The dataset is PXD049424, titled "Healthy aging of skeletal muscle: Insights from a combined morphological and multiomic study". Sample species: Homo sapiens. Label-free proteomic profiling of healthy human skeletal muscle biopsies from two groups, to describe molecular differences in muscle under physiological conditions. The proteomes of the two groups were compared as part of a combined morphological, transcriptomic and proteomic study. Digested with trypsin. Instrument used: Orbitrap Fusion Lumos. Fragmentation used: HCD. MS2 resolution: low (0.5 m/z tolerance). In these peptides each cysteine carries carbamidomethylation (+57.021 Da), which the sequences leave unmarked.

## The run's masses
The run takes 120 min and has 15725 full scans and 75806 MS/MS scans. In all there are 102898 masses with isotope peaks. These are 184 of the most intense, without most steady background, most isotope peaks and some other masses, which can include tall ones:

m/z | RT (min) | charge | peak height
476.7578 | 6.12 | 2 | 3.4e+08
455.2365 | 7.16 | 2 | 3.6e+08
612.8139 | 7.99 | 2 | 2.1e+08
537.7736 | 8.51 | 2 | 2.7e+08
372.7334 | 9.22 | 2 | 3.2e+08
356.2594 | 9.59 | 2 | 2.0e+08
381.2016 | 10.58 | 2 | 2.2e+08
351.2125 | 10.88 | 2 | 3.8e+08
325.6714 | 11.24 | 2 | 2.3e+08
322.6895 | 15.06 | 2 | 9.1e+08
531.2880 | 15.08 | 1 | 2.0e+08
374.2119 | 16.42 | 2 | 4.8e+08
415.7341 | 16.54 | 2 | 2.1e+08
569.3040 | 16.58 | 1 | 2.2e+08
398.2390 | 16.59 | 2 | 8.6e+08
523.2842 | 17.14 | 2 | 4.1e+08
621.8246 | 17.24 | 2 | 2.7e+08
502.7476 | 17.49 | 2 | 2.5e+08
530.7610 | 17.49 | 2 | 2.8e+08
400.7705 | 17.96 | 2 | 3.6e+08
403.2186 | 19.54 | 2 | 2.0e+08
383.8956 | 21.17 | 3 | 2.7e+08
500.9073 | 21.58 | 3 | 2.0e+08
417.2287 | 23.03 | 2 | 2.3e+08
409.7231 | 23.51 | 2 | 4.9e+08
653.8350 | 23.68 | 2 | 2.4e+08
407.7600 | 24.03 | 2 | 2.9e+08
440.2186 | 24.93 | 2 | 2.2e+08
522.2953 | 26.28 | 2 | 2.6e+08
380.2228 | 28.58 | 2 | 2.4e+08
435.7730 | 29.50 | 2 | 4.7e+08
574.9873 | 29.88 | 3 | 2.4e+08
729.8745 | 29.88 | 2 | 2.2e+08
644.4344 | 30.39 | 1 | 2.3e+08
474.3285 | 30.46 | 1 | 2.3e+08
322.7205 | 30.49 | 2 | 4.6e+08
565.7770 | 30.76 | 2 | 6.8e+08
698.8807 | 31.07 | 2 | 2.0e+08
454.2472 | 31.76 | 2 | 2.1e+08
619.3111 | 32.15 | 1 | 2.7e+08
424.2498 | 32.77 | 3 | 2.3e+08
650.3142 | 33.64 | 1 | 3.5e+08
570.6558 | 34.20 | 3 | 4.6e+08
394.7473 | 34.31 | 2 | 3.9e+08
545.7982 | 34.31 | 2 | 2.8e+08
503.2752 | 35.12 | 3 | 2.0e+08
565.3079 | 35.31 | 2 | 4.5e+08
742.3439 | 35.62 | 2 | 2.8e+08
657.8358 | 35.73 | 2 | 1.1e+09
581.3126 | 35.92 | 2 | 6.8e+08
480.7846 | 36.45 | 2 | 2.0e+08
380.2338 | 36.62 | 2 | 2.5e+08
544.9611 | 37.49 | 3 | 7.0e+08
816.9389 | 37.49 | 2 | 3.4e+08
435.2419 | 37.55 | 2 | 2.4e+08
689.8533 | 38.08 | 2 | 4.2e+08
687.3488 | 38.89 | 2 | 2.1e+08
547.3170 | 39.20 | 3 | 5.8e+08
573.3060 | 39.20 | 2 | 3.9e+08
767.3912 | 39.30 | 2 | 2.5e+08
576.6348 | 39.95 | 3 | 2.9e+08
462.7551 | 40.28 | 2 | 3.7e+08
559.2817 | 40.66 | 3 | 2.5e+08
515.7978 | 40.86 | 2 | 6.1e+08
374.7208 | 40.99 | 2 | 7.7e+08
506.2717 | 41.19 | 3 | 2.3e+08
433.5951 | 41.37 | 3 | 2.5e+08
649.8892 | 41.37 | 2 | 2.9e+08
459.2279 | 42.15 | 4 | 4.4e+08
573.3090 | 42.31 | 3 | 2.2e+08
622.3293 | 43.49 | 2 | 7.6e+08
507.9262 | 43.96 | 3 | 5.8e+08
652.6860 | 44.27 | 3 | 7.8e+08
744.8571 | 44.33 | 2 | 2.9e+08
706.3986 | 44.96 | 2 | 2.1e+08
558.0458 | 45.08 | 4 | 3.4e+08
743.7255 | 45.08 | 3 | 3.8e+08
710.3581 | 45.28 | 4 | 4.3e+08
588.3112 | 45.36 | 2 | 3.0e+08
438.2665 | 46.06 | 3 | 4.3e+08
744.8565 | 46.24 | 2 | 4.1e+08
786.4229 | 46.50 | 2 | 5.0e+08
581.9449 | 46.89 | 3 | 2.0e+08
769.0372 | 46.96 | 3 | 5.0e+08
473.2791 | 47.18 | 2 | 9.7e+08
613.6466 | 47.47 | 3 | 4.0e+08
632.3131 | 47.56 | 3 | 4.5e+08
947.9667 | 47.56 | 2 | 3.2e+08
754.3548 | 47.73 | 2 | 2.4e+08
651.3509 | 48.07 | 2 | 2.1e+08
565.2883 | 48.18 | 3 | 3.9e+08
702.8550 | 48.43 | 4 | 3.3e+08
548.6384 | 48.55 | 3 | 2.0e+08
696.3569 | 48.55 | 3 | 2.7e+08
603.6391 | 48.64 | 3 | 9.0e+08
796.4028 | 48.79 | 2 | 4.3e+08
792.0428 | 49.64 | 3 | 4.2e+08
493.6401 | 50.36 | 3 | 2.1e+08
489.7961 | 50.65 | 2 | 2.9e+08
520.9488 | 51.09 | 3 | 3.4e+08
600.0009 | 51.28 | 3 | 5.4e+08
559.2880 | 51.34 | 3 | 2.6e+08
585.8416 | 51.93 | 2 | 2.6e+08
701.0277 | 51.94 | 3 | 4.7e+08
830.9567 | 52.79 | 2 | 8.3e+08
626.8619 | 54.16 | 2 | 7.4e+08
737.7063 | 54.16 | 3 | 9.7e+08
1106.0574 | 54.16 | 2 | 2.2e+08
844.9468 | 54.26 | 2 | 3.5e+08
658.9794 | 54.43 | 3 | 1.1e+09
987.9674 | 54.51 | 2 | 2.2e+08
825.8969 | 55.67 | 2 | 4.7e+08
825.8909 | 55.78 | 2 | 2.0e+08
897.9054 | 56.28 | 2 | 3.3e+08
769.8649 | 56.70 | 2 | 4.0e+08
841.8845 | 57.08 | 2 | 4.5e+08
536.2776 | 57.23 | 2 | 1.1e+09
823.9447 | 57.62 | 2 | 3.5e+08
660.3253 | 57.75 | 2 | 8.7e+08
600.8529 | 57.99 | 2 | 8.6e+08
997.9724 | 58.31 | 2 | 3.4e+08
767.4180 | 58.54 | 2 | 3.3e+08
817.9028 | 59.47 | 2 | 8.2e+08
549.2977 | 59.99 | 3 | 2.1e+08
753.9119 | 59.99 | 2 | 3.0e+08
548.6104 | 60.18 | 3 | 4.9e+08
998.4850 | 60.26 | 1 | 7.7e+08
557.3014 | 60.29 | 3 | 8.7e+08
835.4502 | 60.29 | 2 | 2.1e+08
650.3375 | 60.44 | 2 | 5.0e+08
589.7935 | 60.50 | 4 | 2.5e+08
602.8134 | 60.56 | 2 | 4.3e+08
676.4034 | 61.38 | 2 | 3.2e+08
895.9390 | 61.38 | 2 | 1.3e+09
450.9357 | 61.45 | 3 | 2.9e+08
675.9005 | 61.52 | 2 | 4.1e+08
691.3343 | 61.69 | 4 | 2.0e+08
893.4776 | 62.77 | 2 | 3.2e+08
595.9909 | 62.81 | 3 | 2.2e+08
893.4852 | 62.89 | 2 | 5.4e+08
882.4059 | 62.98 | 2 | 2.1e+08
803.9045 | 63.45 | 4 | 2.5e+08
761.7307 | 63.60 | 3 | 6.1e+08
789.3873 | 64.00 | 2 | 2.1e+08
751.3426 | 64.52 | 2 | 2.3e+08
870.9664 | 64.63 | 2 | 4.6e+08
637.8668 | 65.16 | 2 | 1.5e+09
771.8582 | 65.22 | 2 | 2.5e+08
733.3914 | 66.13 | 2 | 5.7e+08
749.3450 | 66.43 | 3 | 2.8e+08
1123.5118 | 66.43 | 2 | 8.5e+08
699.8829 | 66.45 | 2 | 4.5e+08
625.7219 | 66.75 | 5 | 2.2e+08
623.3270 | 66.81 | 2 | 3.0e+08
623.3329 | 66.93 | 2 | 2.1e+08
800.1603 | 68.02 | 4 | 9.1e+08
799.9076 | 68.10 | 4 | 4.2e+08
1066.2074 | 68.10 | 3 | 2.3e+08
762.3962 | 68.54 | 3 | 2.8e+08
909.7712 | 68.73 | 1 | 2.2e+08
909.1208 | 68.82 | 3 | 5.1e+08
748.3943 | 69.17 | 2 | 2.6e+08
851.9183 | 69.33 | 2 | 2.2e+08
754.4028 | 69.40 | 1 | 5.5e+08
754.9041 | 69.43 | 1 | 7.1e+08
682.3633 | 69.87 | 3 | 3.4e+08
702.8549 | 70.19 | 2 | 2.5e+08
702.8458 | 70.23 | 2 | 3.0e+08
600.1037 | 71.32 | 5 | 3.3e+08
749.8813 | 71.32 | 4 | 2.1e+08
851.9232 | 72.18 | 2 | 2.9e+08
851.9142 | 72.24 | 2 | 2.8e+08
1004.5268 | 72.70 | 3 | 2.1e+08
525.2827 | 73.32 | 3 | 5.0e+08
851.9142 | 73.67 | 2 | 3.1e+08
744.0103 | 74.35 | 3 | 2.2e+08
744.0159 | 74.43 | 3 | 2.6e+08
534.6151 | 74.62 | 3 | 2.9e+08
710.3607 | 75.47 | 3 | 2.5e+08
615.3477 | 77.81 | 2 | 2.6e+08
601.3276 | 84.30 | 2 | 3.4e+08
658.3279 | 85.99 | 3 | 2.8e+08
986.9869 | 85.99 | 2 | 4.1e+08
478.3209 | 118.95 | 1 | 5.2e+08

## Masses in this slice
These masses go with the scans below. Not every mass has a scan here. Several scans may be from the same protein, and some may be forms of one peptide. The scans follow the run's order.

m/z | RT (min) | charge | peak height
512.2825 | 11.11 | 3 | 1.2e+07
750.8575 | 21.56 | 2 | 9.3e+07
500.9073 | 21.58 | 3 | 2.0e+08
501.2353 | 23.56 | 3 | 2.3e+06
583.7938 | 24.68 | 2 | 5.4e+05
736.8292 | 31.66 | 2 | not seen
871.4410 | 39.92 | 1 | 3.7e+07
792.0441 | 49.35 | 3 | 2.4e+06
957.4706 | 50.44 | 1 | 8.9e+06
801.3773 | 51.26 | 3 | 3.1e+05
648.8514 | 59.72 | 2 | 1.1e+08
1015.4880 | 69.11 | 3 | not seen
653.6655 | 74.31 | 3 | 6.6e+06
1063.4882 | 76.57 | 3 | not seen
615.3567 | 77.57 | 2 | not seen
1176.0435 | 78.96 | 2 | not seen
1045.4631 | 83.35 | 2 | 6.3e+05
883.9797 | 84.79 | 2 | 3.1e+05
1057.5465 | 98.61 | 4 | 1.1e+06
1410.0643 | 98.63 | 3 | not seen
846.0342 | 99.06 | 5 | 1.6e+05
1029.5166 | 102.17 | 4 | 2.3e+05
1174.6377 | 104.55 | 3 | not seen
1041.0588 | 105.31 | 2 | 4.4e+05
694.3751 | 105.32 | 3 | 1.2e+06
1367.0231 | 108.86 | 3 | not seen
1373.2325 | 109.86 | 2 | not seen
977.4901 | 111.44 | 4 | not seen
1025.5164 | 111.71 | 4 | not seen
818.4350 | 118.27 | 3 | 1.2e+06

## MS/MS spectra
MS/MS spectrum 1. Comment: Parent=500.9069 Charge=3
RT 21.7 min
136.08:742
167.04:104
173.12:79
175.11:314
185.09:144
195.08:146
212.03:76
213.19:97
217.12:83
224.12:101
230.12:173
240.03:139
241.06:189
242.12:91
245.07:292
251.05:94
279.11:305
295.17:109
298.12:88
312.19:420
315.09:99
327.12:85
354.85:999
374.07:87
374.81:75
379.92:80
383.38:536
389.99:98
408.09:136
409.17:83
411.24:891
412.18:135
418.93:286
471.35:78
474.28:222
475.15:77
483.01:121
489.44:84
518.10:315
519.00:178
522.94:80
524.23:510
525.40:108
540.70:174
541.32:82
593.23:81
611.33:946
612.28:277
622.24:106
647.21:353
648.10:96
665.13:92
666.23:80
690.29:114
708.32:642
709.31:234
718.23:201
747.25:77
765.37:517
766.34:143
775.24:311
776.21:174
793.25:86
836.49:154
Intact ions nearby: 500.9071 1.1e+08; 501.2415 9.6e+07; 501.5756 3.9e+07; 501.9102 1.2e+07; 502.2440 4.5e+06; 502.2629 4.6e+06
Interpretation: QEYDEAGPSIVHR (99%)
Protein: Actin, alpha skeletal muscle (ACTA1, P68133) (or a close relative)
Assigned peaks:
136.08	Y immonium
175.11	y1
230.12	a2
240.03	b2-H2O
241.06	b2-NH3
295.17	y2-NH3
312.19	y2
354.85	y6²⁺
383.38	y7²⁺
411.24	y3
412.18	y3 13C
418.93	y8²⁺
489.44	b9²⁺
524.23	y4
525.40	y4 13C
540.70	y10²⁺
611.33	y5
612.28	y5 13C
622.24	y11²⁺
647.21	b5-H2O
648.10	b5-H2O 13C
665.13	b5
708.32	y6
709.31	y6 13C
718.23	b6-H2O
765.37	y7
766.34	y7 13C
775.24	b7-H2O
776.21	b7-H2O 13C
793.25	b7
836.49	y8

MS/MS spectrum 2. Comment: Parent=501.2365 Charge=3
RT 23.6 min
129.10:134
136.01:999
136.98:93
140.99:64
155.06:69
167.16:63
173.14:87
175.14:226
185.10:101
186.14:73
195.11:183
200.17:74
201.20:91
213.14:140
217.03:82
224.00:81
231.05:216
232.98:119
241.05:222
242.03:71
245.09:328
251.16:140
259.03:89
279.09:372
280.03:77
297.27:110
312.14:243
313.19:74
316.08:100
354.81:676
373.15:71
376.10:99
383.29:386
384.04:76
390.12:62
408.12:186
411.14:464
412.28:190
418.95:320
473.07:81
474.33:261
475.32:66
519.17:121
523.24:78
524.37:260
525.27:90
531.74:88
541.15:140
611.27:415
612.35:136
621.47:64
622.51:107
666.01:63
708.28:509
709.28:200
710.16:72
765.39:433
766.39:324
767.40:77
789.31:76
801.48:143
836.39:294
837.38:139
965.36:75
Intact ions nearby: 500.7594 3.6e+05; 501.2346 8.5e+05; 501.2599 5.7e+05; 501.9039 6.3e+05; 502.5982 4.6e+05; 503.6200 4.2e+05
Relative to scan 1, this peptide measures about 0.99 Da heavier. Recurring here: that scan's y6, y6²⁺, y7, y7²⁺, y8, y8²⁺, y10²⁺ and y11²⁺.
Interpretation: Q(deam)EYDEAGPSIVHR (90%)
Protein: Actin, alpha skeletal muscle (ACTA1, P68133) (or a close relative)
Assigned peaks:
136.01	Y immonium
175.14	y1
231.05	a2
241.05	b2-H2O
259.03	b2
312.14	y2
354.81	y6²⁺
383.29	y7²⁺
411.14	y3
418.95	y8²⁺
474.33	y9-H2O²⁺
519.17	b4-H2O
524.37	y4
525.27	y4 13C
531.74	y10-H2O²⁺
541.15	y10²⁺
611.27	y5
612.35	y5 13C
622.51	y11²⁺
708.28	y6
709.28	y6 13C
765.39	y7
836.39	y8
837.38	y8 13C
965.36	y9

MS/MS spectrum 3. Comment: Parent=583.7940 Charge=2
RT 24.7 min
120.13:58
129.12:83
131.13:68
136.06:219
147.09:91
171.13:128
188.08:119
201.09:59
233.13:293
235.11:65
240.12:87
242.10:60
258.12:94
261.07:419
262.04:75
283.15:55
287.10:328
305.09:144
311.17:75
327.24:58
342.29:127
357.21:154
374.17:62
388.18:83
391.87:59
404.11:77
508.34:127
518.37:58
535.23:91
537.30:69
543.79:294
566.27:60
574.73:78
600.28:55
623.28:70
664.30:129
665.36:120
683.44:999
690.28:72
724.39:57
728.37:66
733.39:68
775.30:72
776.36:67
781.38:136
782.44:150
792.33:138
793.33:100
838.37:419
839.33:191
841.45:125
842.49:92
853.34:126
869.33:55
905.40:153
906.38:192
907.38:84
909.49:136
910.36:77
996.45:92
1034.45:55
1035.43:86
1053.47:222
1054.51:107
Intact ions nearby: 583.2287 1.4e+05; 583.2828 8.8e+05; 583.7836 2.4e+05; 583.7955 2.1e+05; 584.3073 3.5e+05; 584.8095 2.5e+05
Interpretation: LGSAGGTDYGLR (99%)
Protein: Protein unc-45 homolog B (UNC45B, Q8IWX7)
Assigned peaks:
136.06	Y immonium
171.13	b2
240.12	b3-H2O
258.12	b3
311.17	b4-H2O
327.24	y3-H2O
508.34	y4
623.28	y5
724.39	y6
781.38	y7
838.37	y8
839.33	y8 13C
909.49	y9
910.36	y9 13C
996.45	y10
1053.47	y11
1054.51	y11 13C

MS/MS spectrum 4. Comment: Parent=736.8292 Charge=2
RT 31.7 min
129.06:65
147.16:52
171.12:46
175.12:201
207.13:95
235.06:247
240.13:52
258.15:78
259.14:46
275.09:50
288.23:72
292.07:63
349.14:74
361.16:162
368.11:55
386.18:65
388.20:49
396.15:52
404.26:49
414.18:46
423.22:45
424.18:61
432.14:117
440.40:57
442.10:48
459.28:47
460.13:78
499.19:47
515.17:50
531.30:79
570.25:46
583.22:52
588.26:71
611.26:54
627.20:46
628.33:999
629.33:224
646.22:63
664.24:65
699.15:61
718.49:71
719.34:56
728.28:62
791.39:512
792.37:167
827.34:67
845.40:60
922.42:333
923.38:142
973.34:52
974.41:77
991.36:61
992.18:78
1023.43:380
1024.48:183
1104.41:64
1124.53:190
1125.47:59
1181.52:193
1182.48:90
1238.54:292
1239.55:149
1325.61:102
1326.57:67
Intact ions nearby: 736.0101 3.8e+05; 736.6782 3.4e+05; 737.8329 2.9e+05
Interpretation: M(ox)SGGTTMYPGIADR (99%)
Protein: Actin, alpha skeletal muscle (ACTA1, P68133)
Assigned peaks:
175.12	y1
207.13	a2
235.06	b2
275.09	b3-NH3
292.07	b3
349.14	b4
361.16	y3
396.15	y7²⁺
432.14	b5-H2O
531.30	y5
611.26	y6-NH3
628.33	y6
629.33	y6 13C
664.24	b7-H2O
791.39	y7
792.37	y7 13C
827.34	b8-H2O
845.40	b8
922.42	y8
923.38	y8 13C
1023.43	y9
1024.48	y9 13C
1124.53	y10
1125.47	y10 13C
1181.52	y11
1182.48	y11 13C
1238.54	y12
1239.55	y12 13C
1325.61	y13
1326.57	y13 13C

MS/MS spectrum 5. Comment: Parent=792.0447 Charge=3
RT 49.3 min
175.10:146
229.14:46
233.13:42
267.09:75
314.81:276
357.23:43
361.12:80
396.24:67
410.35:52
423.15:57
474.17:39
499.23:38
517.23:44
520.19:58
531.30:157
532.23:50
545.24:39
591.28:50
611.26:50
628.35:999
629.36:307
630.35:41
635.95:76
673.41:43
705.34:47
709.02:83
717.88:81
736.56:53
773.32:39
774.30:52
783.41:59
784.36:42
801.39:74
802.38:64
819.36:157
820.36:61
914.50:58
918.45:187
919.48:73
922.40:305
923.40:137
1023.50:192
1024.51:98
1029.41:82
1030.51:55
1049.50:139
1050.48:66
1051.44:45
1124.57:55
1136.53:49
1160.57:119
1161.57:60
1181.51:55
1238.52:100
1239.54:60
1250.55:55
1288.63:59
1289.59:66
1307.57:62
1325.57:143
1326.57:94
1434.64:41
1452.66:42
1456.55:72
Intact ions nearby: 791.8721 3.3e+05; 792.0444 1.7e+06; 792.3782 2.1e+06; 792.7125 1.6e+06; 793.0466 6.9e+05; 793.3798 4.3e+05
Against scan 4, this peptide measures about 901.47 Da heavier. Recurring here: that scan's y6, y7²⁺, y8, y9, y10, y11, y12 and y13. Moved by the same mass: that scan's b2 to 1136.53 (b10 here), b4 to 1250.55 (b12 here).
Interpretation: KDLYANNVMSGGTTMYPGIADR (99%)
Protein: Actin, alpha skeletal muscle (ACTA1, P68133)
Assigned peaks:
175.10	y1
314.81	y6²⁺
357.23	b3
361.12	y3
396.24	y7²⁺
410.35	b7²⁺
474.17	y4
520.19	b4
531.30	y5
532.23	y5 13C
628.35	y6
629.36	y6 13C
705.34	b6
717.88	b14-H2O²⁺
773.32	y7-H2O
774.30	y7-NH3
783.41	b15-H2O²⁺
801.39	b7-H2O
819.36	b7
820.36	b7 13C
918.45	b8
919.48	b8 13C
922.40	y8
923.40	y8 13C
1023.50	y9
1024.51	y9 13C
1049.50	b9
1050.48	b9 13C
1124.57	y10
1136.53	b10
1181.51	y11
1238.52	y12
1239.54	y12 13C
1250.55	b12
1307.57	y13-H2O
1325.57	y13
1326.57	y13 13C
1434.64	b14-H2O
1452.66	b14
1456.55	y14

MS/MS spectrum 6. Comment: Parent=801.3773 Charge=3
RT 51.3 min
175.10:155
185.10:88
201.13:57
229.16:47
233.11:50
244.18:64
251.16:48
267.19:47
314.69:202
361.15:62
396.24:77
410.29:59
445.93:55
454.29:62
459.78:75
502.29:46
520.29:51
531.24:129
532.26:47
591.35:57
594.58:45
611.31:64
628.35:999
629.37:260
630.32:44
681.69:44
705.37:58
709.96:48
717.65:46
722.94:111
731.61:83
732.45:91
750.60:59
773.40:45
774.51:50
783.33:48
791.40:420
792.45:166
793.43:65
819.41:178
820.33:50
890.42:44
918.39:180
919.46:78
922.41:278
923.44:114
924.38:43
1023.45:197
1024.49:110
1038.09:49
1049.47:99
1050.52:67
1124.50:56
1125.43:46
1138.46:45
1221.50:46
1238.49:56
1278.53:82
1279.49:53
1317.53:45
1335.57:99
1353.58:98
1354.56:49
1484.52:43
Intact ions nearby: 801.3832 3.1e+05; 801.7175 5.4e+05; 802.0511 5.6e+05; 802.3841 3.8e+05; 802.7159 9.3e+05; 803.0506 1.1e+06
Against scan 5, the neutral mass is about 28.00 Da heavier. Recurring here: that scan's y5, y6, y6²⁺, y7²⁺, y8, y9, y10 and y12. Shifted by that mass: that scan's b12 to 1278.53, y13 to 1353.58, y14 to 1484.52.
Interpretation: KDLYANNVMS(fo)GGTTMYPGIADR (90%)
Protein: Actin, alpha skeletal muscle (ACTA1, P68133)
Assigned peaks:
175.10	y1
244.18	b2
314.69	y6²⁺
361.15	y3
396.24	y7²⁺
410.29	b7²⁺
459.78	b8²⁺
502.29	b4-H2O
520.29	b4
531.24	y5
532.26	y5 13C
628.35	y6
629.37	y6 13C
705.37	b6
773.40	y7-H2O
783.33	y15-H2O²⁺
791.40	y7
819.41	b7
820.33	b7 13C
890.42	a8
918.39	b8
919.46	b8 13C
922.41	y8
923.44	y8 13C
1023.45	y9
1024.49	y9 13C
1049.47	b9
1050.52	b9 13C
1124.50	y10
1125.43	y10 13C
1221.50	b11
1238.49	y12
1278.53	b12
1279.49	b12 13C
1335.57	y13-H2O
1353.58	y13
1354.56	y13 13C
1484.52	y14

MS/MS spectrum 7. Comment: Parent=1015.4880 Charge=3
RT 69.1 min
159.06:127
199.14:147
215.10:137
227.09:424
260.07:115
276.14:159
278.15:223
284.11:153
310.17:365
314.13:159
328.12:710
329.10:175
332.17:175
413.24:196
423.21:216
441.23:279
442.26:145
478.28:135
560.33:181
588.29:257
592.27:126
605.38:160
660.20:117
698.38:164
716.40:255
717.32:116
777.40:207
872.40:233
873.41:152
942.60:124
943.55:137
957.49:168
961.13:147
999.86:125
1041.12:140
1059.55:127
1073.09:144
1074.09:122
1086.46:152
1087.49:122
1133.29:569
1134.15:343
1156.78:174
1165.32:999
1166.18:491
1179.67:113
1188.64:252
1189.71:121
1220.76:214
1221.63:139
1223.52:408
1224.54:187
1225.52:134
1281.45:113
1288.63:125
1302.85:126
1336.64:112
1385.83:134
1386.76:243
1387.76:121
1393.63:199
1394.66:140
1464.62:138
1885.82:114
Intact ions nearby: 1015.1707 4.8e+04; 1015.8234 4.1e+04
Interpretation: PETLFQPSFIGM(ox)ESAGIHETTYNSIMK (98%)
Protein: Actin, alpha skeletal muscle (ACTA1, P68133) (or a close relative)
Assigned peaks:
199.14	a2
227.09	b2
260.07	y2-H2O
278.15	y2
310.17	b3-H2O
328.12	b3
413.24	a4
423.21	b4-H2O
441.23	b4
478.28	y4
560.33	a5
588.29	b5
592.27	y5
698.38	b6-H2O
716.40	b6
717.32	b6 13C
777.40	y21³⁺
872.40	a8
957.49	y8
999.86	y18²⁺
1073.09	y19²⁺
1086.46	y9
1087.49	y9 13C
1165.32	y21²⁺
1223.52	y10
1224.54	y10 13C
1302.85	y23²⁺
1336.64	y11
1393.63	y12
1394.66	y12 13C
1464.62	y13

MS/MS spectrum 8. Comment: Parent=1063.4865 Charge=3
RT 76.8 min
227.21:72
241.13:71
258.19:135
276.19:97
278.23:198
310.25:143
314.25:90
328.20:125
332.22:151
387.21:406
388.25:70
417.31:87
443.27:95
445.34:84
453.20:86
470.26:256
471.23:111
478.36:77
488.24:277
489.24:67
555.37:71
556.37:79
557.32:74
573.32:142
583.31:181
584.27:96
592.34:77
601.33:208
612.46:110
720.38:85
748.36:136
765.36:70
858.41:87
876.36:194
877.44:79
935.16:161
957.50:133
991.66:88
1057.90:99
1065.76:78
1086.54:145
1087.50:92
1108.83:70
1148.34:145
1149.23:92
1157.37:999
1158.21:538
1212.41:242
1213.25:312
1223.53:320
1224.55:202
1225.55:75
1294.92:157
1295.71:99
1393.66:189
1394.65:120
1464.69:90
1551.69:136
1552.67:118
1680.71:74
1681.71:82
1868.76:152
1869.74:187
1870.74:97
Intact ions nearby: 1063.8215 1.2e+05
Relative to scan 7, this peptide measures about 144.00 Da heavier. Shared peaks include that scan's y2, y4, y5, y8, y9, y10, y12 and y13.
Interpretation: CPETLFQPSFIGMESAGIHETTYNSIMK (90%)
Protein: Actin, alpha skeletal muscle (ACTA1, P68133) (or a close relative)
Assigned peaks:
241.13	b2-NH3
258.19	b2
278.23	y2
387.21	b3
388.25	b3 13C
470.26	b4-H2O or y8-H2O²⁺
478.36	y4
488.24	b4
489.24	b4 13C
573.32	a5
583.31	b5-H2O
592.34	y5
601.33	b5
612.46	y10²⁺
720.38	a6
748.36	b6
858.41	b7-H2O
876.36	b7
877.44	b7 13C
935.16	y17²⁺ or y25³⁺
957.50	y8
991.66	y18²⁺
1057.90	prec-H2O³⁺
1086.54	y9
1087.50	y9 13C
1108.83	y20²⁺
1157.37	y21²⁺
1223.53	y10
1224.55	y10 13C
1294.92	y23²⁺
1393.66	y12
1394.65	y12 13C
1464.69	y13
1551.69	y14
1552.67	y14 13C
1680.71	y15
1681.71	y15 13C
1868.76	y17
1869.74	y17 13C

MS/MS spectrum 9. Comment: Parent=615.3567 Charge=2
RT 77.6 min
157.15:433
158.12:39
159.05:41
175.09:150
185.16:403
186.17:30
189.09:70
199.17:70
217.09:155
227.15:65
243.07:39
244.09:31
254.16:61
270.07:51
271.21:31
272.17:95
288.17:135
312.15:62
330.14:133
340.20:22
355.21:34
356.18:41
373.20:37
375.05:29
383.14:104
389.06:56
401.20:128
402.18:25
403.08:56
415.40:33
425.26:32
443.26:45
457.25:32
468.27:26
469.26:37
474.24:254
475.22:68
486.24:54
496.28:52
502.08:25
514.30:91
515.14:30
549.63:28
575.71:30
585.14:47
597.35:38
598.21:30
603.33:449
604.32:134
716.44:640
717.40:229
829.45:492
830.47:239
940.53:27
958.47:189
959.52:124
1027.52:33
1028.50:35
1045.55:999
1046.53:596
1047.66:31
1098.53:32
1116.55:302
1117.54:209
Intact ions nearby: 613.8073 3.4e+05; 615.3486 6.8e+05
Interpretation: (fo)-RLSEILAFPR (85%)
Protein: Bridge-like lipid transfer protein family member 1 (BLTP1, Q2LD37)
Assigned peaks:
157.15	a1
175.09	y1
185.16	b1
254.16	y2-H2O
272.17	y2
401.20	y3-H2O
486.24	a4
496.28	b4-H2O
514.30	b4
515.14	b4 13C
603.33	y5
604.32	y5 13C
716.44	y6
717.40	y6 13C
940.53	b8-H2O
958.47	b8
959.52	b8 13C
1028.50	y9-NH3
1045.55	y9
1046.53	y9 13C

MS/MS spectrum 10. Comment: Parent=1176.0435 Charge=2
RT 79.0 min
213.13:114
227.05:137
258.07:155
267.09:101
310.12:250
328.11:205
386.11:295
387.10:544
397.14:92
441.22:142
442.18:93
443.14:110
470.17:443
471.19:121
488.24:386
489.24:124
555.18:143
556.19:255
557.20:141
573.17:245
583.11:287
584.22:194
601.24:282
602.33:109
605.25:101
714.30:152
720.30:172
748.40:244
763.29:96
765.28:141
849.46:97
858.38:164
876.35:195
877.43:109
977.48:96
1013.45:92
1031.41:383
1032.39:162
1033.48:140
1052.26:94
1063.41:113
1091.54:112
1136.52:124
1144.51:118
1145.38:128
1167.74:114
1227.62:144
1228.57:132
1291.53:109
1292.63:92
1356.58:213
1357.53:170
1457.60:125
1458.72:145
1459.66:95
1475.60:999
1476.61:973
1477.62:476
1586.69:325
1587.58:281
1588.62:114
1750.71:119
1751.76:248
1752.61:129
Against scan 8, the neutral mass is about 837.37 Da lighter. Recurring here: scan 8's b2, b3, b4, b5, b6 and b7. Moved by the same mass: scan 8's y10 to 386.11 (y3 here), y12 to 556.19 (y5 here), y14 to 714.30 (y7 here), y17 to 1031.41 (y10 here).
Interpretation: CPETLFQPSFIGMESAGIHET (99%)
Protein: Actin, alpha skeletal muscle (ACTA1, P68133) (or a close relative)
Assigned peaks:
258.07	b2
386.11	y3
387.10	b3
470.17	b4-H2O
471.19	b4-H2O 13C
488.24	b4
489.24	b4 13C
556.19	y5
573.17	a5 or y11²⁺
601.24	b5
602.33	b5 13C
714.30	y7
720.30	a6
748.40	b6
858.38	b7-H2O
876.35	b7
877.43	b7 13C
1013.45	y10-H2O
1031.41	y10
1032.39	y10 13C
1144.51	y11
1291.53	y12
1292.63	y12 13C
1457.60	y14-H2O
1475.60	y14
1476.61	y14 13C
1586.69	y15-NH3
1587.58	y15-NH3 13C
1750.71	y16

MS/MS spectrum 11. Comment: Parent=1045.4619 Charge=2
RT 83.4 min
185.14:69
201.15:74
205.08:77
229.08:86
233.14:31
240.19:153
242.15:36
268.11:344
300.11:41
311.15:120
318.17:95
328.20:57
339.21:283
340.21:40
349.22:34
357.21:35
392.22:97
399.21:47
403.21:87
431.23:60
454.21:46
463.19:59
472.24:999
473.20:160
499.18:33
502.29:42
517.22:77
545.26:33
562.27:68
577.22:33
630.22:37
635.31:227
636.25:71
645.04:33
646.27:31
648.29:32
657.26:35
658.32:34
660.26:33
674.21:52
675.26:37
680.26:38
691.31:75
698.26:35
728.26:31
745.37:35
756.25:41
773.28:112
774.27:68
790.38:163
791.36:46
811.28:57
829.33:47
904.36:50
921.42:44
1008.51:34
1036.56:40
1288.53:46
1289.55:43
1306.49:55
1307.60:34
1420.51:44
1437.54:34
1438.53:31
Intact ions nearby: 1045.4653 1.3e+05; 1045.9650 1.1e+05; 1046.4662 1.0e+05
Interpretation: DLYANNVMSGGTTMYPGIAD (99%)
Protein: Actin, alpha skeletal muscle (ACTA1, P68133)
Assigned peaks:
201.15	a2
205.08	y2
229.08	b2
300.11	y3-H2O
318.17	y3
357.21	y4-H2O
392.22	b3
454.21	y5-H2O
463.19	b4
472.24	y5
473.20	y5 13C
577.22	b5
635.31	y6
636.25	y6 13C
674.21	b6-NH3
691.31	b6
773.28	b7-NH3
774.27	b7-NH3 13C
790.38	b7
791.36	b7 13C
904.36	b8-NH3
921.42	b8
1008.51	b9
1036.56	prec-H2O²⁺
1306.49	b13-H2O
1437.54	b14-H2O

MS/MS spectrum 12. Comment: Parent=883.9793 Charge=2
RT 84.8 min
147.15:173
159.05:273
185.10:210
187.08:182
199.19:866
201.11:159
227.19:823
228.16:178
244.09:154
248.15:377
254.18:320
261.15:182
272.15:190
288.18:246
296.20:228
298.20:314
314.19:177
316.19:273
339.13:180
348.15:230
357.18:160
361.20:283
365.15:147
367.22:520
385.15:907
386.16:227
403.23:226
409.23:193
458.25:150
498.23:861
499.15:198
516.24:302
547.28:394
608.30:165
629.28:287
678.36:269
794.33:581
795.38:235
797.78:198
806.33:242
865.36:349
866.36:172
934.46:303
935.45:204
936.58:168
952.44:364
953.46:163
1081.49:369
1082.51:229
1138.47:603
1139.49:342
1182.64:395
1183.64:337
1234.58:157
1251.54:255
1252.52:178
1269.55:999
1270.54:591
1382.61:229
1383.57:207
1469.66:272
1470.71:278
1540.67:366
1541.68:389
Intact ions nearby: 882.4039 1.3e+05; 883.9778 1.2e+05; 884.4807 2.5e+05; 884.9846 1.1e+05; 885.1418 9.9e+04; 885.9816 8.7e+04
Interpretation: ILASLSTFQQMWITK (99%)
Protein: Actin, alpha skeletal muscle (ACTA1, P68133)
Assigned peaks:
147.15	y1
159.05	W immonium
199.19	a2
227.19	b2
248.15	y2
298.20	b3
357.18	a4
361.20	y3
367.22	b4-H2O
385.15	b4
386.16	b4 13C
498.23	b5
499.15	b5 13C
547.28	y4
678.36	y5
806.33	y6
934.46	y7
935.45	y7 13C
1081.49	y8
1082.51	y8 13C
1182.64	y9
1183.64	y9 13C
1251.54	y10-H2O
1269.55	y10
1270.54	y10 13C
1382.61	y11
1383.57	y11 13C
1469.66	y12
1470.71	y12 13C
1540.67	y13
1541.68	y13 13C

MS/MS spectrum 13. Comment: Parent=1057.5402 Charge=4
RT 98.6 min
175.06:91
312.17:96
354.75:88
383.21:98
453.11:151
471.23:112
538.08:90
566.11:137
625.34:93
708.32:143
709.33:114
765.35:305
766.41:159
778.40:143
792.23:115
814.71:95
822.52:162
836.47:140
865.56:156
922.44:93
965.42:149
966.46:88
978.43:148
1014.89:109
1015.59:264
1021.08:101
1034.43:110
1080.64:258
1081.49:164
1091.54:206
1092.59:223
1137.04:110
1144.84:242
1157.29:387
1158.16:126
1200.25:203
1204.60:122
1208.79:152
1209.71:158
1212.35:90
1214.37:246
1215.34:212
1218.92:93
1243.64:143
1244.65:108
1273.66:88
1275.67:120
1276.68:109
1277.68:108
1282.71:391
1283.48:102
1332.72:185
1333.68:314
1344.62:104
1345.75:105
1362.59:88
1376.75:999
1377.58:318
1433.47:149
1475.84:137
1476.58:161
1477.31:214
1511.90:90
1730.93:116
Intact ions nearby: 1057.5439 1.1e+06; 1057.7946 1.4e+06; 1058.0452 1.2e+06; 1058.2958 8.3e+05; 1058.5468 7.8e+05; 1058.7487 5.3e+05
Interpretation: KYSVWIGGSILASLSTFQQMWITKQEYDEAGPSIVHR selected as M+1 (50%); or KYSVWIGGSILASLSTFQQ(deam)MWITKQEYDEAGPSIVHR (10%); or KYSVWIGGSILASLSTFQ(deam)QMWITKQEYDEAGPSIVHR (10%); or KYSVWIGGSILASLSTFQQMWITKQ(deam)EYDEAGPSIVHR (10%)
Protein: Actin, alpha skeletal muscle (ACTA1, P68133)
Assigned peaks under the best match:
175.06	y1
312.17	y2
354.75	y6²⁺
383.21	y7²⁺
708.32	y6
765.35	y7
766.41	y7 13C
836.47	y8
865.56	y15²⁺
965.42	y9
966.46	y9 13C
978.43	b9
1014.89	y17²⁺
1034.43	b19²⁺
1080.64	y18²⁺ or y10
1091.54	b10
1144.84	y19²⁺ or y31-H2O³⁺
1204.60	b11
1208.79	y20²⁺
1243.64	y11
1244.65	y11 13C
1275.67	b12
1276.68	b12 13C
1332.72	y22²⁺
1344.62	b13-H2O
1362.59	b13
1475.84	b14
1476.58	y25²⁺
1511.90	y26²⁺

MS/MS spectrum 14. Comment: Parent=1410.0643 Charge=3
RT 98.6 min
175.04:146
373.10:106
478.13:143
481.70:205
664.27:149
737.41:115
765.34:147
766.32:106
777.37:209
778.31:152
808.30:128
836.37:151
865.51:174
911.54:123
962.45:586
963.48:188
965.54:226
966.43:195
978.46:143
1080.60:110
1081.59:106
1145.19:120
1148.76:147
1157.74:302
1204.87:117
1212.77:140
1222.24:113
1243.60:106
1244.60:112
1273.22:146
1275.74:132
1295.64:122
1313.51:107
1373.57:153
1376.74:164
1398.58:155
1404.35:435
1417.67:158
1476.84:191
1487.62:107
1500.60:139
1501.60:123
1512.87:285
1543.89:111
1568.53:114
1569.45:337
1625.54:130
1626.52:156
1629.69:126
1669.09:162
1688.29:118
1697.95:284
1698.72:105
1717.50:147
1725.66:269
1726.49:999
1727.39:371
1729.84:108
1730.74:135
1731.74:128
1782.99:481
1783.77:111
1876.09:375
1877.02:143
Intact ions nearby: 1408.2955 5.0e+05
Interpretation: KYSVWIGGSILASLSTFQQMWITKQ(deam)EYDEAGPSIVHR selected as M+1 (30%); or KYSVWIGGSILASLSTFQQ(deam)MWITKQEYDEAGPSIVHR selected as M+1 (25%); or KYSVWIGGSILASLSTFQQMWITKQEYDEAGPSIVHR selected as M+2 (20%); or KYSVWIGGSILASLSTFQ(deam)QMWITKQEYDEAGPSIVHR selected as M+1 (15%)
Protein: Actin, alpha skeletal muscle (ACTA1, P68133)
Assigned peaks under the best match:
175.04	y1
478.13	b4
664.27	b5
765.34	y7
777.37	b6
836.37	y8
965.54	y9
978.46	b9
1080.60	y10
1145.19	y19²⁺
1204.87	b11
1243.60	y11
1273.22	b34³⁺
1275.74	b12
1376.74	y23²⁺
1476.84	y25²⁺
1625.54	y28²⁺
1629.69	y14
1669.09	y29²⁺
1725.66	y31²⁺
1730.74	y15
1731.74	y15 13C

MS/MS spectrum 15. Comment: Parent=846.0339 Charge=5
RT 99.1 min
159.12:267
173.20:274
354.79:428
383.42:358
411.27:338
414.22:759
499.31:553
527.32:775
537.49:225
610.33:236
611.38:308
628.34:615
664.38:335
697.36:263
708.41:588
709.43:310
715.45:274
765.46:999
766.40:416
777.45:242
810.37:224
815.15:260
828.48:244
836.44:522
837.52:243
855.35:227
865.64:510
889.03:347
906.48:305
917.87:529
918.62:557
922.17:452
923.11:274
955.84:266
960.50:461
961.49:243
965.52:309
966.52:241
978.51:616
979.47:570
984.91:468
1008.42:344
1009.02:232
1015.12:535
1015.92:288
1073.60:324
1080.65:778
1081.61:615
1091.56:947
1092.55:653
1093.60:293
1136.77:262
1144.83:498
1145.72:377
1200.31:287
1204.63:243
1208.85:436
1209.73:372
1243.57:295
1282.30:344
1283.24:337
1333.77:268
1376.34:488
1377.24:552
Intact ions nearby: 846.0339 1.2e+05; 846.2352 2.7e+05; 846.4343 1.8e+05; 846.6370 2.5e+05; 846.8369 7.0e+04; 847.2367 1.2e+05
Against scan 1, this peptide measures about 2725.43 Da heavier. The peaks in common include that scan's y3, y5, y6, y6²⁺, y7, y7²⁺ and y8.
Interpretation: KYSVWIGGSILASLSTFQQMWITKQEYDEAGPSIVHR (99%)
Protein: Actin, alpha skeletal muscle (ACTA1, P68133)
Assigned peaks:
159.12	W immonium
354.79	y6²⁺
383.42	y7²⁺
411.27	y3
537.49	b10-H2O²⁺
611.38	y5
664.38	b5
708.41	y6
709.43	y6 13C
765.46	y7
766.40	y7 13C
777.45	b6
815.15	y14²⁺
836.44	y8
837.52	y8 13C
855.35	y21³⁺
865.64	y15²⁺
889.03	y22³⁺
917.87	y23³⁺
922.17	y16²⁺
955.84	y24³⁺
960.50	b9-H2O
965.52	y9
966.52	y9 13C
978.51	b9
1008.42	y26³⁺
1015.12	y17²⁺
1073.60	b10-H2O
1080.65	y18²⁺ or y10
1091.56	b10
1092.55	b10 13C
1144.83	y19²⁺
1204.63	b11
1208.85	y20²⁺
1243.57	y11
1282.30	y21²⁺
1376.34	y23²⁺

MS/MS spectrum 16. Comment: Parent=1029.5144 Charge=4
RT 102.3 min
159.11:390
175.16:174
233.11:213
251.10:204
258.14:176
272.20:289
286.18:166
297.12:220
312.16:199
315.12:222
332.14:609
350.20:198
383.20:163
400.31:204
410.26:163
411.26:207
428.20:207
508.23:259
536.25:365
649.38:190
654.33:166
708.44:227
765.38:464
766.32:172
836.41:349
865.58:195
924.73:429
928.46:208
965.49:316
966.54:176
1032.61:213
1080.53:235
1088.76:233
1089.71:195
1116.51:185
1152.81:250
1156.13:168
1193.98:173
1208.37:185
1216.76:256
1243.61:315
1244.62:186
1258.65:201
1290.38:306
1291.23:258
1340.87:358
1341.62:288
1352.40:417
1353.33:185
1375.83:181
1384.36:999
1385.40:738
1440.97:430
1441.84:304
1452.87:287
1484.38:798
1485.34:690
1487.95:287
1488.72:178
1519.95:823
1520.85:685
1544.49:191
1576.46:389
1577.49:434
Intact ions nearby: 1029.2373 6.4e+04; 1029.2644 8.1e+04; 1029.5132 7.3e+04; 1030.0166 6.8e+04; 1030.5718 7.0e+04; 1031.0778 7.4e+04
Interpretation: YSVWIGGSILASLSTFQQM(ox)WITKQEYDEAGPSIVHR selected as M+1 (85%)
Protein: Actin, alpha skeletal muscle (ACTA1, P68133)
Assigned peaks:
159.11	W immonium
175.16	y1
233.11	b2-H2O
251.10	b2
312.16	y2
332.14	b3-H2O
350.20	b3
383.20	y7²⁺
411.26	y3
508.23	a4
536.25	b4
649.38	b5
708.44	y6
765.38	y7
766.32	y7 13C
836.41	y8
865.58	y15²⁺
965.49	y9
966.54	y9 13C
1080.53	y10
1088.76	y18²⁺
1152.81	y19²⁺
1156.13	y31³⁺
1216.76	y20²⁺
1243.61	y11
1244.62	y11 13C
1290.38	y21²⁺
1340.87	y22²⁺
1384.36	y23²⁺
1440.97	y24²⁺
1484.38	y25²⁺
1519.95	y26²⁺
1576.46	y27²⁺

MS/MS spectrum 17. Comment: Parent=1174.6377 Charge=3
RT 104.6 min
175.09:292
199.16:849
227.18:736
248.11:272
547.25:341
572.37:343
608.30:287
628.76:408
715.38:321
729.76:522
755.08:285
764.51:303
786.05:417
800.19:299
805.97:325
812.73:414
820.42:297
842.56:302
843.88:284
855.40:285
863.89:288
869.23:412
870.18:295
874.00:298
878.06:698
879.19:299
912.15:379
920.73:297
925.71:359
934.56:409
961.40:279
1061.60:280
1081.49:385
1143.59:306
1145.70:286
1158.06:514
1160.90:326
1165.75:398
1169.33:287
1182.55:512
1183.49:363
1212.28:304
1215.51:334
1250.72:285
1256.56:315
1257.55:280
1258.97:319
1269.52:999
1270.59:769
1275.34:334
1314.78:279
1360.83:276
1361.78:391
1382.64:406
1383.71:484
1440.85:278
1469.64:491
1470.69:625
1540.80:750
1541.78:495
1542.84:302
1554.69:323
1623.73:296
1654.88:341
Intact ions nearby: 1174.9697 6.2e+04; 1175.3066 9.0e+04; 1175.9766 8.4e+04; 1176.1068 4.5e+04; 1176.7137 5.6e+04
Interpretation: IIAPPERKYSVWIGGSILASLSTFQQMWITK selected as M+1 (40%); or IIAPPERKYSVWIGGSILASLSTFQQ(deam)MWITK (20%); or IIAPPER(cit)KYSVWIGGSILASLSTFQQMWITK (15%); or IIAPPERKYSVWIGGSILASLSTFQ(deam)QMWITK (10%)
Protein: Actin, alpha skeletal muscle (ACTA1, P68133)
Assigned peaks under the best match:
199.16	a2
227.18	b2
248.11	y2
547.25	y4
805.97	b14²⁺
878.06	b16²⁺
934.56	y7 or b17²⁺
1081.49	y8
1182.55	y9
1183.49	y9 13C
1269.52	y10
1270.59	y10 13C
1382.64	y11
1440.85	b12
1469.64	y12
1540.80	y13
1541.78	y13 13C

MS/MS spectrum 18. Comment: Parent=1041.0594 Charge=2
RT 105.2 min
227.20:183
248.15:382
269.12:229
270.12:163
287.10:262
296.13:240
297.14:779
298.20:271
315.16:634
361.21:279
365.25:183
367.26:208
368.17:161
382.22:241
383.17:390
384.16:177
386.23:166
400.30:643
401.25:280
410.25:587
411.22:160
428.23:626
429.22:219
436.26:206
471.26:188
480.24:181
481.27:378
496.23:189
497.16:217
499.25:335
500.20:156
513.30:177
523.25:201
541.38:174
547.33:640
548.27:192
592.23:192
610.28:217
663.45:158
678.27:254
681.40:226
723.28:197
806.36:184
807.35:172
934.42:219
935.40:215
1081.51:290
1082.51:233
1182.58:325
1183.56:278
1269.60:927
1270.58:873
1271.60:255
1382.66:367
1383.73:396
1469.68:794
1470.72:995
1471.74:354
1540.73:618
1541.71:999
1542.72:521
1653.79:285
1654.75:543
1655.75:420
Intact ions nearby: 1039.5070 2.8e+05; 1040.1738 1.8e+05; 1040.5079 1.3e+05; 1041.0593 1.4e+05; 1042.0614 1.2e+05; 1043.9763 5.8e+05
Compared with scan 12, this peptide measures about 314.16 Da heavier. The peaks in common include that scan's y6, y7, y8, y9, y10, y11, y12 and y13. Moved by the same mass: scan 12's b2 to 541.38 (b6 here).
Interpretation: IGGSILASLSTFQQMWITK (99%)
Protein: Actin, alpha skeletal muscle (ACTA1, P68133)
Assigned peaks:
248.15	y2
287.10	a4
297.14	b4-H2O
315.16	b4
361.21	y3
410.25	b5-H2O
411.22	b5-H2O 13C
428.23	b5
429.22	b5 13C
513.30	a6
523.25	b6-H2O
541.38	b6
547.33	y4
548.27	y4 13C
592.23	y9²⁺
678.27	y5
681.40	b8-H2O
806.36	y6
934.42	y7
1081.51	y8
1082.51	y8 13C
1182.58	y9
1183.56	y9 13C
1269.60	y10
1270.58	y10 13C
1382.66	y11
1383.73	y11 13C
1469.68	y12
1540.73	y13
1653.79	y14

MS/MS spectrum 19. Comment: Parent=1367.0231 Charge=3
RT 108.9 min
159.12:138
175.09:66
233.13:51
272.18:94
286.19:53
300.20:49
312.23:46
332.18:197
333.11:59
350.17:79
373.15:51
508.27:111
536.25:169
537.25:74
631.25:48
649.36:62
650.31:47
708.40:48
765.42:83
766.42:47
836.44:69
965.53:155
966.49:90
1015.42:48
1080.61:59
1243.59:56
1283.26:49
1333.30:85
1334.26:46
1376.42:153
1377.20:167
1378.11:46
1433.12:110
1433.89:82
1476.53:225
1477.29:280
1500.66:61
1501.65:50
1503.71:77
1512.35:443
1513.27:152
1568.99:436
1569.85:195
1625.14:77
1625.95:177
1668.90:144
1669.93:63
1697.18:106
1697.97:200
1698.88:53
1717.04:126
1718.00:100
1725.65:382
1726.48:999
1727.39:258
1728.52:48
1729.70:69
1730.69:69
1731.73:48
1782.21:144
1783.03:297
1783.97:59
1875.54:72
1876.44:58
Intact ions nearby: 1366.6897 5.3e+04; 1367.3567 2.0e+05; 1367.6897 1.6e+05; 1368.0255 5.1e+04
Interpretation: YSVWIGGSILASLSTFQQMWITKQ(deam)EYDEAGPSIVHR (45%); or YSVWIGGSILASLSTFQ(deam)QMWITKQEYDEAGPSIVHR (20%); or YSVWIGGSILASLSTFQQ(deam)MWITKQEYDEAGPSIVHR (15%)
Protein: Actin, alpha skeletal muscle (ACTA1, P68133)
Assigned peaks under the best match:
159.12	W immonium
175.09	y1
233.13	b2-H2O
312.23	y2
332.18	b3-H2O
350.17	b3
508.27	a4
536.25	b4
537.25	b4 13C
631.25	b5-H2O
649.36	b5
708.40	y6
765.42	y7
766.42	y7 13C
836.44	y8
965.53	y9
966.49	y9 13C
1015.42	y17²⁺
1080.61	y10
1243.59	y11
1333.30	y22²⁺
1376.42	y23²⁺
1433.12	y24²⁺
1476.53	y25²⁺
1512.35	y26²⁺
1568.99	y27²⁺
1625.14	y28²⁺
1668.90	y29²⁺
1697.18	y30²⁺
1717.04	y31-H2O²⁺
1725.65	y31²⁺
1782.21	y32²⁺
1875.54	y33²⁺

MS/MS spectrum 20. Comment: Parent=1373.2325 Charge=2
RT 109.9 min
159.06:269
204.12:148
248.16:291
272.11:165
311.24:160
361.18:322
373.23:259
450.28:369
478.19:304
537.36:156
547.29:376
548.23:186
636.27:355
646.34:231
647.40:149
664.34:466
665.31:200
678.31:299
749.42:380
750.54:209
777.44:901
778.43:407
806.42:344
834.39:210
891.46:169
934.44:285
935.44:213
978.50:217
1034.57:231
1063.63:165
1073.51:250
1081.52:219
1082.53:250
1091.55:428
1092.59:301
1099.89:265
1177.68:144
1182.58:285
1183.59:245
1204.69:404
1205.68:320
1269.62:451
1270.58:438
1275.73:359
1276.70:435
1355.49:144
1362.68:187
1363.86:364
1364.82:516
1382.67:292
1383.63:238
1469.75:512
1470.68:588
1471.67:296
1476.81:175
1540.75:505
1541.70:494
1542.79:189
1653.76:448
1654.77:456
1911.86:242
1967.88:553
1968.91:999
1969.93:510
Interpretation: KYSVWIGGSILASLSTFQQMWITK selected as M+1 (98%)
Protein: Actin, alpha skeletal muscle (ACTA1, P68133)
Assigned peaks:
159.06	W immonium
248.16	y2
361.18	y3 or b3-H2O
450.28	a4
478.19	b4
547.29	y4
646.34	b5-H2O
664.34	b5
665.31	b5 13C
678.31	y5
749.42	a6
777.44	b6
778.43	b6 13C
806.42	y6
834.39	b7
891.46	b8
934.44	y7
935.44	y7 13C
978.50	b9
1063.63	a10
1073.51	b10-H2O
1081.52	y8
1091.55	b10
1092.59	b10 13C
1182.58	y9
1183.59	y9 13C
1204.69	b11
1205.68	b11 13C
1269.62	y10
1270.58	y10 13C
1275.73	b12
1362.68	b13
1363.86	prec-H2O²⁺
1382.67	y11
1383.63	y11 13C
1469.75	y12
1470.68	y12 13C
1540.75	y13
1541.70	y13 13C
1653.76	y14
1654.77	y14 13C
1967.88	y18

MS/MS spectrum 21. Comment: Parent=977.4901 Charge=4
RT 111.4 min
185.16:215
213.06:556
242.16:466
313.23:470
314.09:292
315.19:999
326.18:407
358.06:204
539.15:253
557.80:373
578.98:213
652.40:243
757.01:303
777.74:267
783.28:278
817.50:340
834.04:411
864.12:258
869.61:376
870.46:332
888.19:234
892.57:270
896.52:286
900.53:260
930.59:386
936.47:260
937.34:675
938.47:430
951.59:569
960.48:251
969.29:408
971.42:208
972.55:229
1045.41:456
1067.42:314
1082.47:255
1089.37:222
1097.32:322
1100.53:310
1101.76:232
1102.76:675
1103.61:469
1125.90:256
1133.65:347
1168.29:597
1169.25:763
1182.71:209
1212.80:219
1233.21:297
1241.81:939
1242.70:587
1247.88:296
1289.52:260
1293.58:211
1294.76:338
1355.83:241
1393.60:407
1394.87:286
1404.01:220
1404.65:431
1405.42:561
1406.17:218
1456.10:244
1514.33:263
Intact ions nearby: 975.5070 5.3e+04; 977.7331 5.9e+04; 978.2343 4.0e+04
Interpretation: LQAIEDLVSMPDIFMDTSYAIAMHFHLSTSQVPAK (90%)
Protein: Carnitine O-acetyltransferase (CRAT, P43155)
Assigned peaks:
242.16	b2
313.23	b3
315.19	y3
652.40	b6-H2O
817.50	y8
834.04	y15²⁺
869.61	y16²⁺
930.59	y9
936.47	y25³⁺
960.48	b17²⁺
1045.41	y19²⁺
1067.42	y10
1100.53	b10
1102.76	y20²⁺
1168.29	y21²⁺
1241.81	y22²⁺
1355.83	y24²⁺
1404.65	y25²⁺

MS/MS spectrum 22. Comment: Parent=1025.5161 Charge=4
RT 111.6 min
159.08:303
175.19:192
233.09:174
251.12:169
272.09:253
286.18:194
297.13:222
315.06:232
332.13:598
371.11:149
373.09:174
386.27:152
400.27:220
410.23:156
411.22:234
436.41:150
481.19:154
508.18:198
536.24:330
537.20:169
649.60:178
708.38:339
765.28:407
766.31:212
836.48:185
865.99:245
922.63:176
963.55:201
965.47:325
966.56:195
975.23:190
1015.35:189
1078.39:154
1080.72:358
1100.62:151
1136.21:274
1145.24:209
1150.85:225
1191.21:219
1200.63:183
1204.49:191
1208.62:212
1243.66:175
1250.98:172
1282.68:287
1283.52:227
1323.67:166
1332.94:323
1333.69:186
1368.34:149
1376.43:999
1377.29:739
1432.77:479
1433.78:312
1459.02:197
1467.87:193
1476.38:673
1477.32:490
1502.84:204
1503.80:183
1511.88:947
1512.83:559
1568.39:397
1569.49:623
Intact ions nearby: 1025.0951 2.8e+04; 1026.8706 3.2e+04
Against scan 2, this peptide measures about 2597.35 Da heavier. Shared peaks include scan 2's y1, y3, y6, y7, y8 and y9.
Interpretation: YSVWIGGSILASLSTFQQMWITKQ(deam)EYDEAGPSIVHR (60%); or YSVWIGGSILASLSTFQQMWITKQEYDEAGPSIVHR selected as M+1 (30%)
Protein: Actin, alpha skeletal muscle (ACTA1, P68133)
Assigned peaks under the best match:
159.08	W immonium
175.19	y1
233.09	b2-H2O
251.12	b2
332.13	b3-H2O
411.22	y3
508.18	a4
536.24	b4
708.38	y6
765.28	y7
766.31	y7 13C
836.48	y8
865.99	y15²⁺
922.63	y16²⁺
963.55	b9
965.47	y9
966.56	y9 13C
1080.72	y18²⁺ or y10
1136.21	y19-H2O²⁺
1145.24	y19²⁺
1150.85	y31³⁺
1243.66	y11
1250.98	y33³⁺
1282.68	y21²⁺
1332.94	y22²⁺
1376.43	y23²⁺
1467.87	y25-H2O²⁺

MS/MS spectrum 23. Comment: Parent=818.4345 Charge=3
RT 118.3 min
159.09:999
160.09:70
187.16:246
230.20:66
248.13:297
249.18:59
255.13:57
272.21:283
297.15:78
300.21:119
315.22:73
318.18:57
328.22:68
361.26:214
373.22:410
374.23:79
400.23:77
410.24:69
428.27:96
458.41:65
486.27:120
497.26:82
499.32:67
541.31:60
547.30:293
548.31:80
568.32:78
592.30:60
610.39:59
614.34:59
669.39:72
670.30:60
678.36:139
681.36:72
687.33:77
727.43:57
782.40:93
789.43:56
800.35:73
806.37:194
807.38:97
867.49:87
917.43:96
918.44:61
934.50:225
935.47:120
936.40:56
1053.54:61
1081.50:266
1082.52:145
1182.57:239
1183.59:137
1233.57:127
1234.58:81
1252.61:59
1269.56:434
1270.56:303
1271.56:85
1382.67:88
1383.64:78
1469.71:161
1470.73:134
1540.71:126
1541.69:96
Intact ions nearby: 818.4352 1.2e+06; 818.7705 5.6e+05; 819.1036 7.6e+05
Compared with scan 18, this peptide measures about 372.18 Da heavier. The peaks in common include that scan's y6, y7, y8, y9, y10, y11, y12 and y13. Moved by the same mass: that scan's b4 to 687.33 (b7 here), b5 to 800.35 (b8 here).
Interpretation: SVWIGGSILASLSTFQQMWITK (99%)
Protein: Actin, alpha skeletal muscle (ACTA1, P68133)
Assigned peaks:
159.09	W immonium
187.16	b2
230.20	y2-H2O
248.13	y2
272.21	b5²⁺
361.26	y3
373.22	b3
374.23	b3 13C
486.27	b4
541.31	y8²⁺
547.30	y4
548.31	y4 13C
669.39	b7-H2O
678.36	y5
687.33	b7
782.40	b8-H2O
789.43	y6-NH3
800.35	b8
806.37	y6
807.38	y6 13C
917.43	y7-NH3
934.50	y7
935.47	y7 13C
1053.54	b11-H2O
1081.50	y8
1082.52	y8 13C
1182.57	y9
1252.61	y10-NH3
1269.56	y10
1270.56	y10 13C
1382.67	y11
1383.64	y11 13C
1469.71	y12
1470.73	y12 13C
1540.71	y13
1541.69	y13 13C

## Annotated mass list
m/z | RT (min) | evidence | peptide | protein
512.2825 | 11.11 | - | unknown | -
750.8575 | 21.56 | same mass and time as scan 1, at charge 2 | QEYDEAGPSIVHR | ACTA1 (or a close relative)
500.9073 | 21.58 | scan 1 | QEYDEAGPSIVHR | ACTA1 (or a close relative)
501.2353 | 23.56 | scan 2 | Q(deam)EYDEAGPSIVHR | ACTA1 (or a close relative)
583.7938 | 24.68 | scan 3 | LGSAGGTDYGLR | UNC45B
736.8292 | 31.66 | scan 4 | M(ox)SGGTTMYPGIADR | ACTA1
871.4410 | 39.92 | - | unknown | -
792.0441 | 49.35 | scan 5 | KDLYANNVMSGGTTMYPGIADR | ACTA1
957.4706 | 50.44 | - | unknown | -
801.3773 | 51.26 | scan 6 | KDLYANNVMS(fo)GGTTMYPGIADR | ACTA1
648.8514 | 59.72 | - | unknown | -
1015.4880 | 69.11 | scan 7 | PETLFQPSFIGM(ox)ESAGIHETTYNSIMK | ACTA1 (or a close relative)
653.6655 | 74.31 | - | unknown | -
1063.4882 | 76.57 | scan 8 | CPETLFQPSFIGMESAGIHETTYNSIMK | ACTA1 (or a close relative)
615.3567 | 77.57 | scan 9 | (fo)-RLSEILAFPR | BLTP1
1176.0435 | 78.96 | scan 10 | CPETLFQPSFIGMESAGIHET | ACTA1 (or a close relative)
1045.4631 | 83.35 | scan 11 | DLYANNVMSGGTTMYPGIAD | ACTA1
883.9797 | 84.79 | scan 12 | ILASLSTFQQMWITK | ACTA1
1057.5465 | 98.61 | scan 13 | KYSVWIGGSILASLSTFQQMWITKQEYDEAGPSIVHR selected as M+1 (modification uncertain) | ACTA1
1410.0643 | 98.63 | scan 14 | KYSVWIGGSILASLSTFQQMWITKQ(deam)EYDEAGPSIVHR selected as M+1 (uncertain) | ACTA1
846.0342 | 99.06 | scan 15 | KYSVWIGGSILASLSTFQQMWITKQEYDEAGPSIVHR | ACTA1
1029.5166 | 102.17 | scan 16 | YSVWIGGSILASLSTFQQM(ox)WITKQEYDEAGPSIVHR selected as M+1 | ACTA1
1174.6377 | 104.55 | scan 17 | IIAPPERKYSVWIGGSILASLSTFQQMWITK selected as M+1 (modification uncertain) | ACTA1
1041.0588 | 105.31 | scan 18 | IGGSILASLSTFQQMWITK | ACTA1
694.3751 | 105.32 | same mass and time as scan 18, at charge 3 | IGGSILASLSTFQQMWITK | ACTA1
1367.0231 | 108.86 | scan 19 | YSVWIGGSILASLSTFQQMWITKQ(deam)EYDEAGPSIVHR (site uncertain) | ACTA1
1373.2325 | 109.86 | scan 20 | KYSVWIGGSILASLSTFQQMWITK selected as M+1 | ACTA1
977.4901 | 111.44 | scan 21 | LQAIEDLVSMPDIFMDTSYAIAMHFHLSTSQVPAK | CRAT
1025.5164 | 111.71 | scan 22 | YSVWIGGSILASLSTFQQMWITKQ(deam)EYDEAGPSIVHR (uncertain) | ACTA1
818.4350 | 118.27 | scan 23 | SVWIGGSILASLSTFQQMWITK | ACTA1

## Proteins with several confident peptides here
- Scans 1, 2, 4, 5, 6, 7, 8, 10, 11, 12, 13, 14, 15, 16, 17, 18, 19, 20, 22 and 23: 14 peptides of Actin, alpha skeletal muscle (ACTA1, P68133). These scans cover residues 259-286, 293-314 and 331-374 of its 377 residues. 4 of the peptides could also come from a close relative.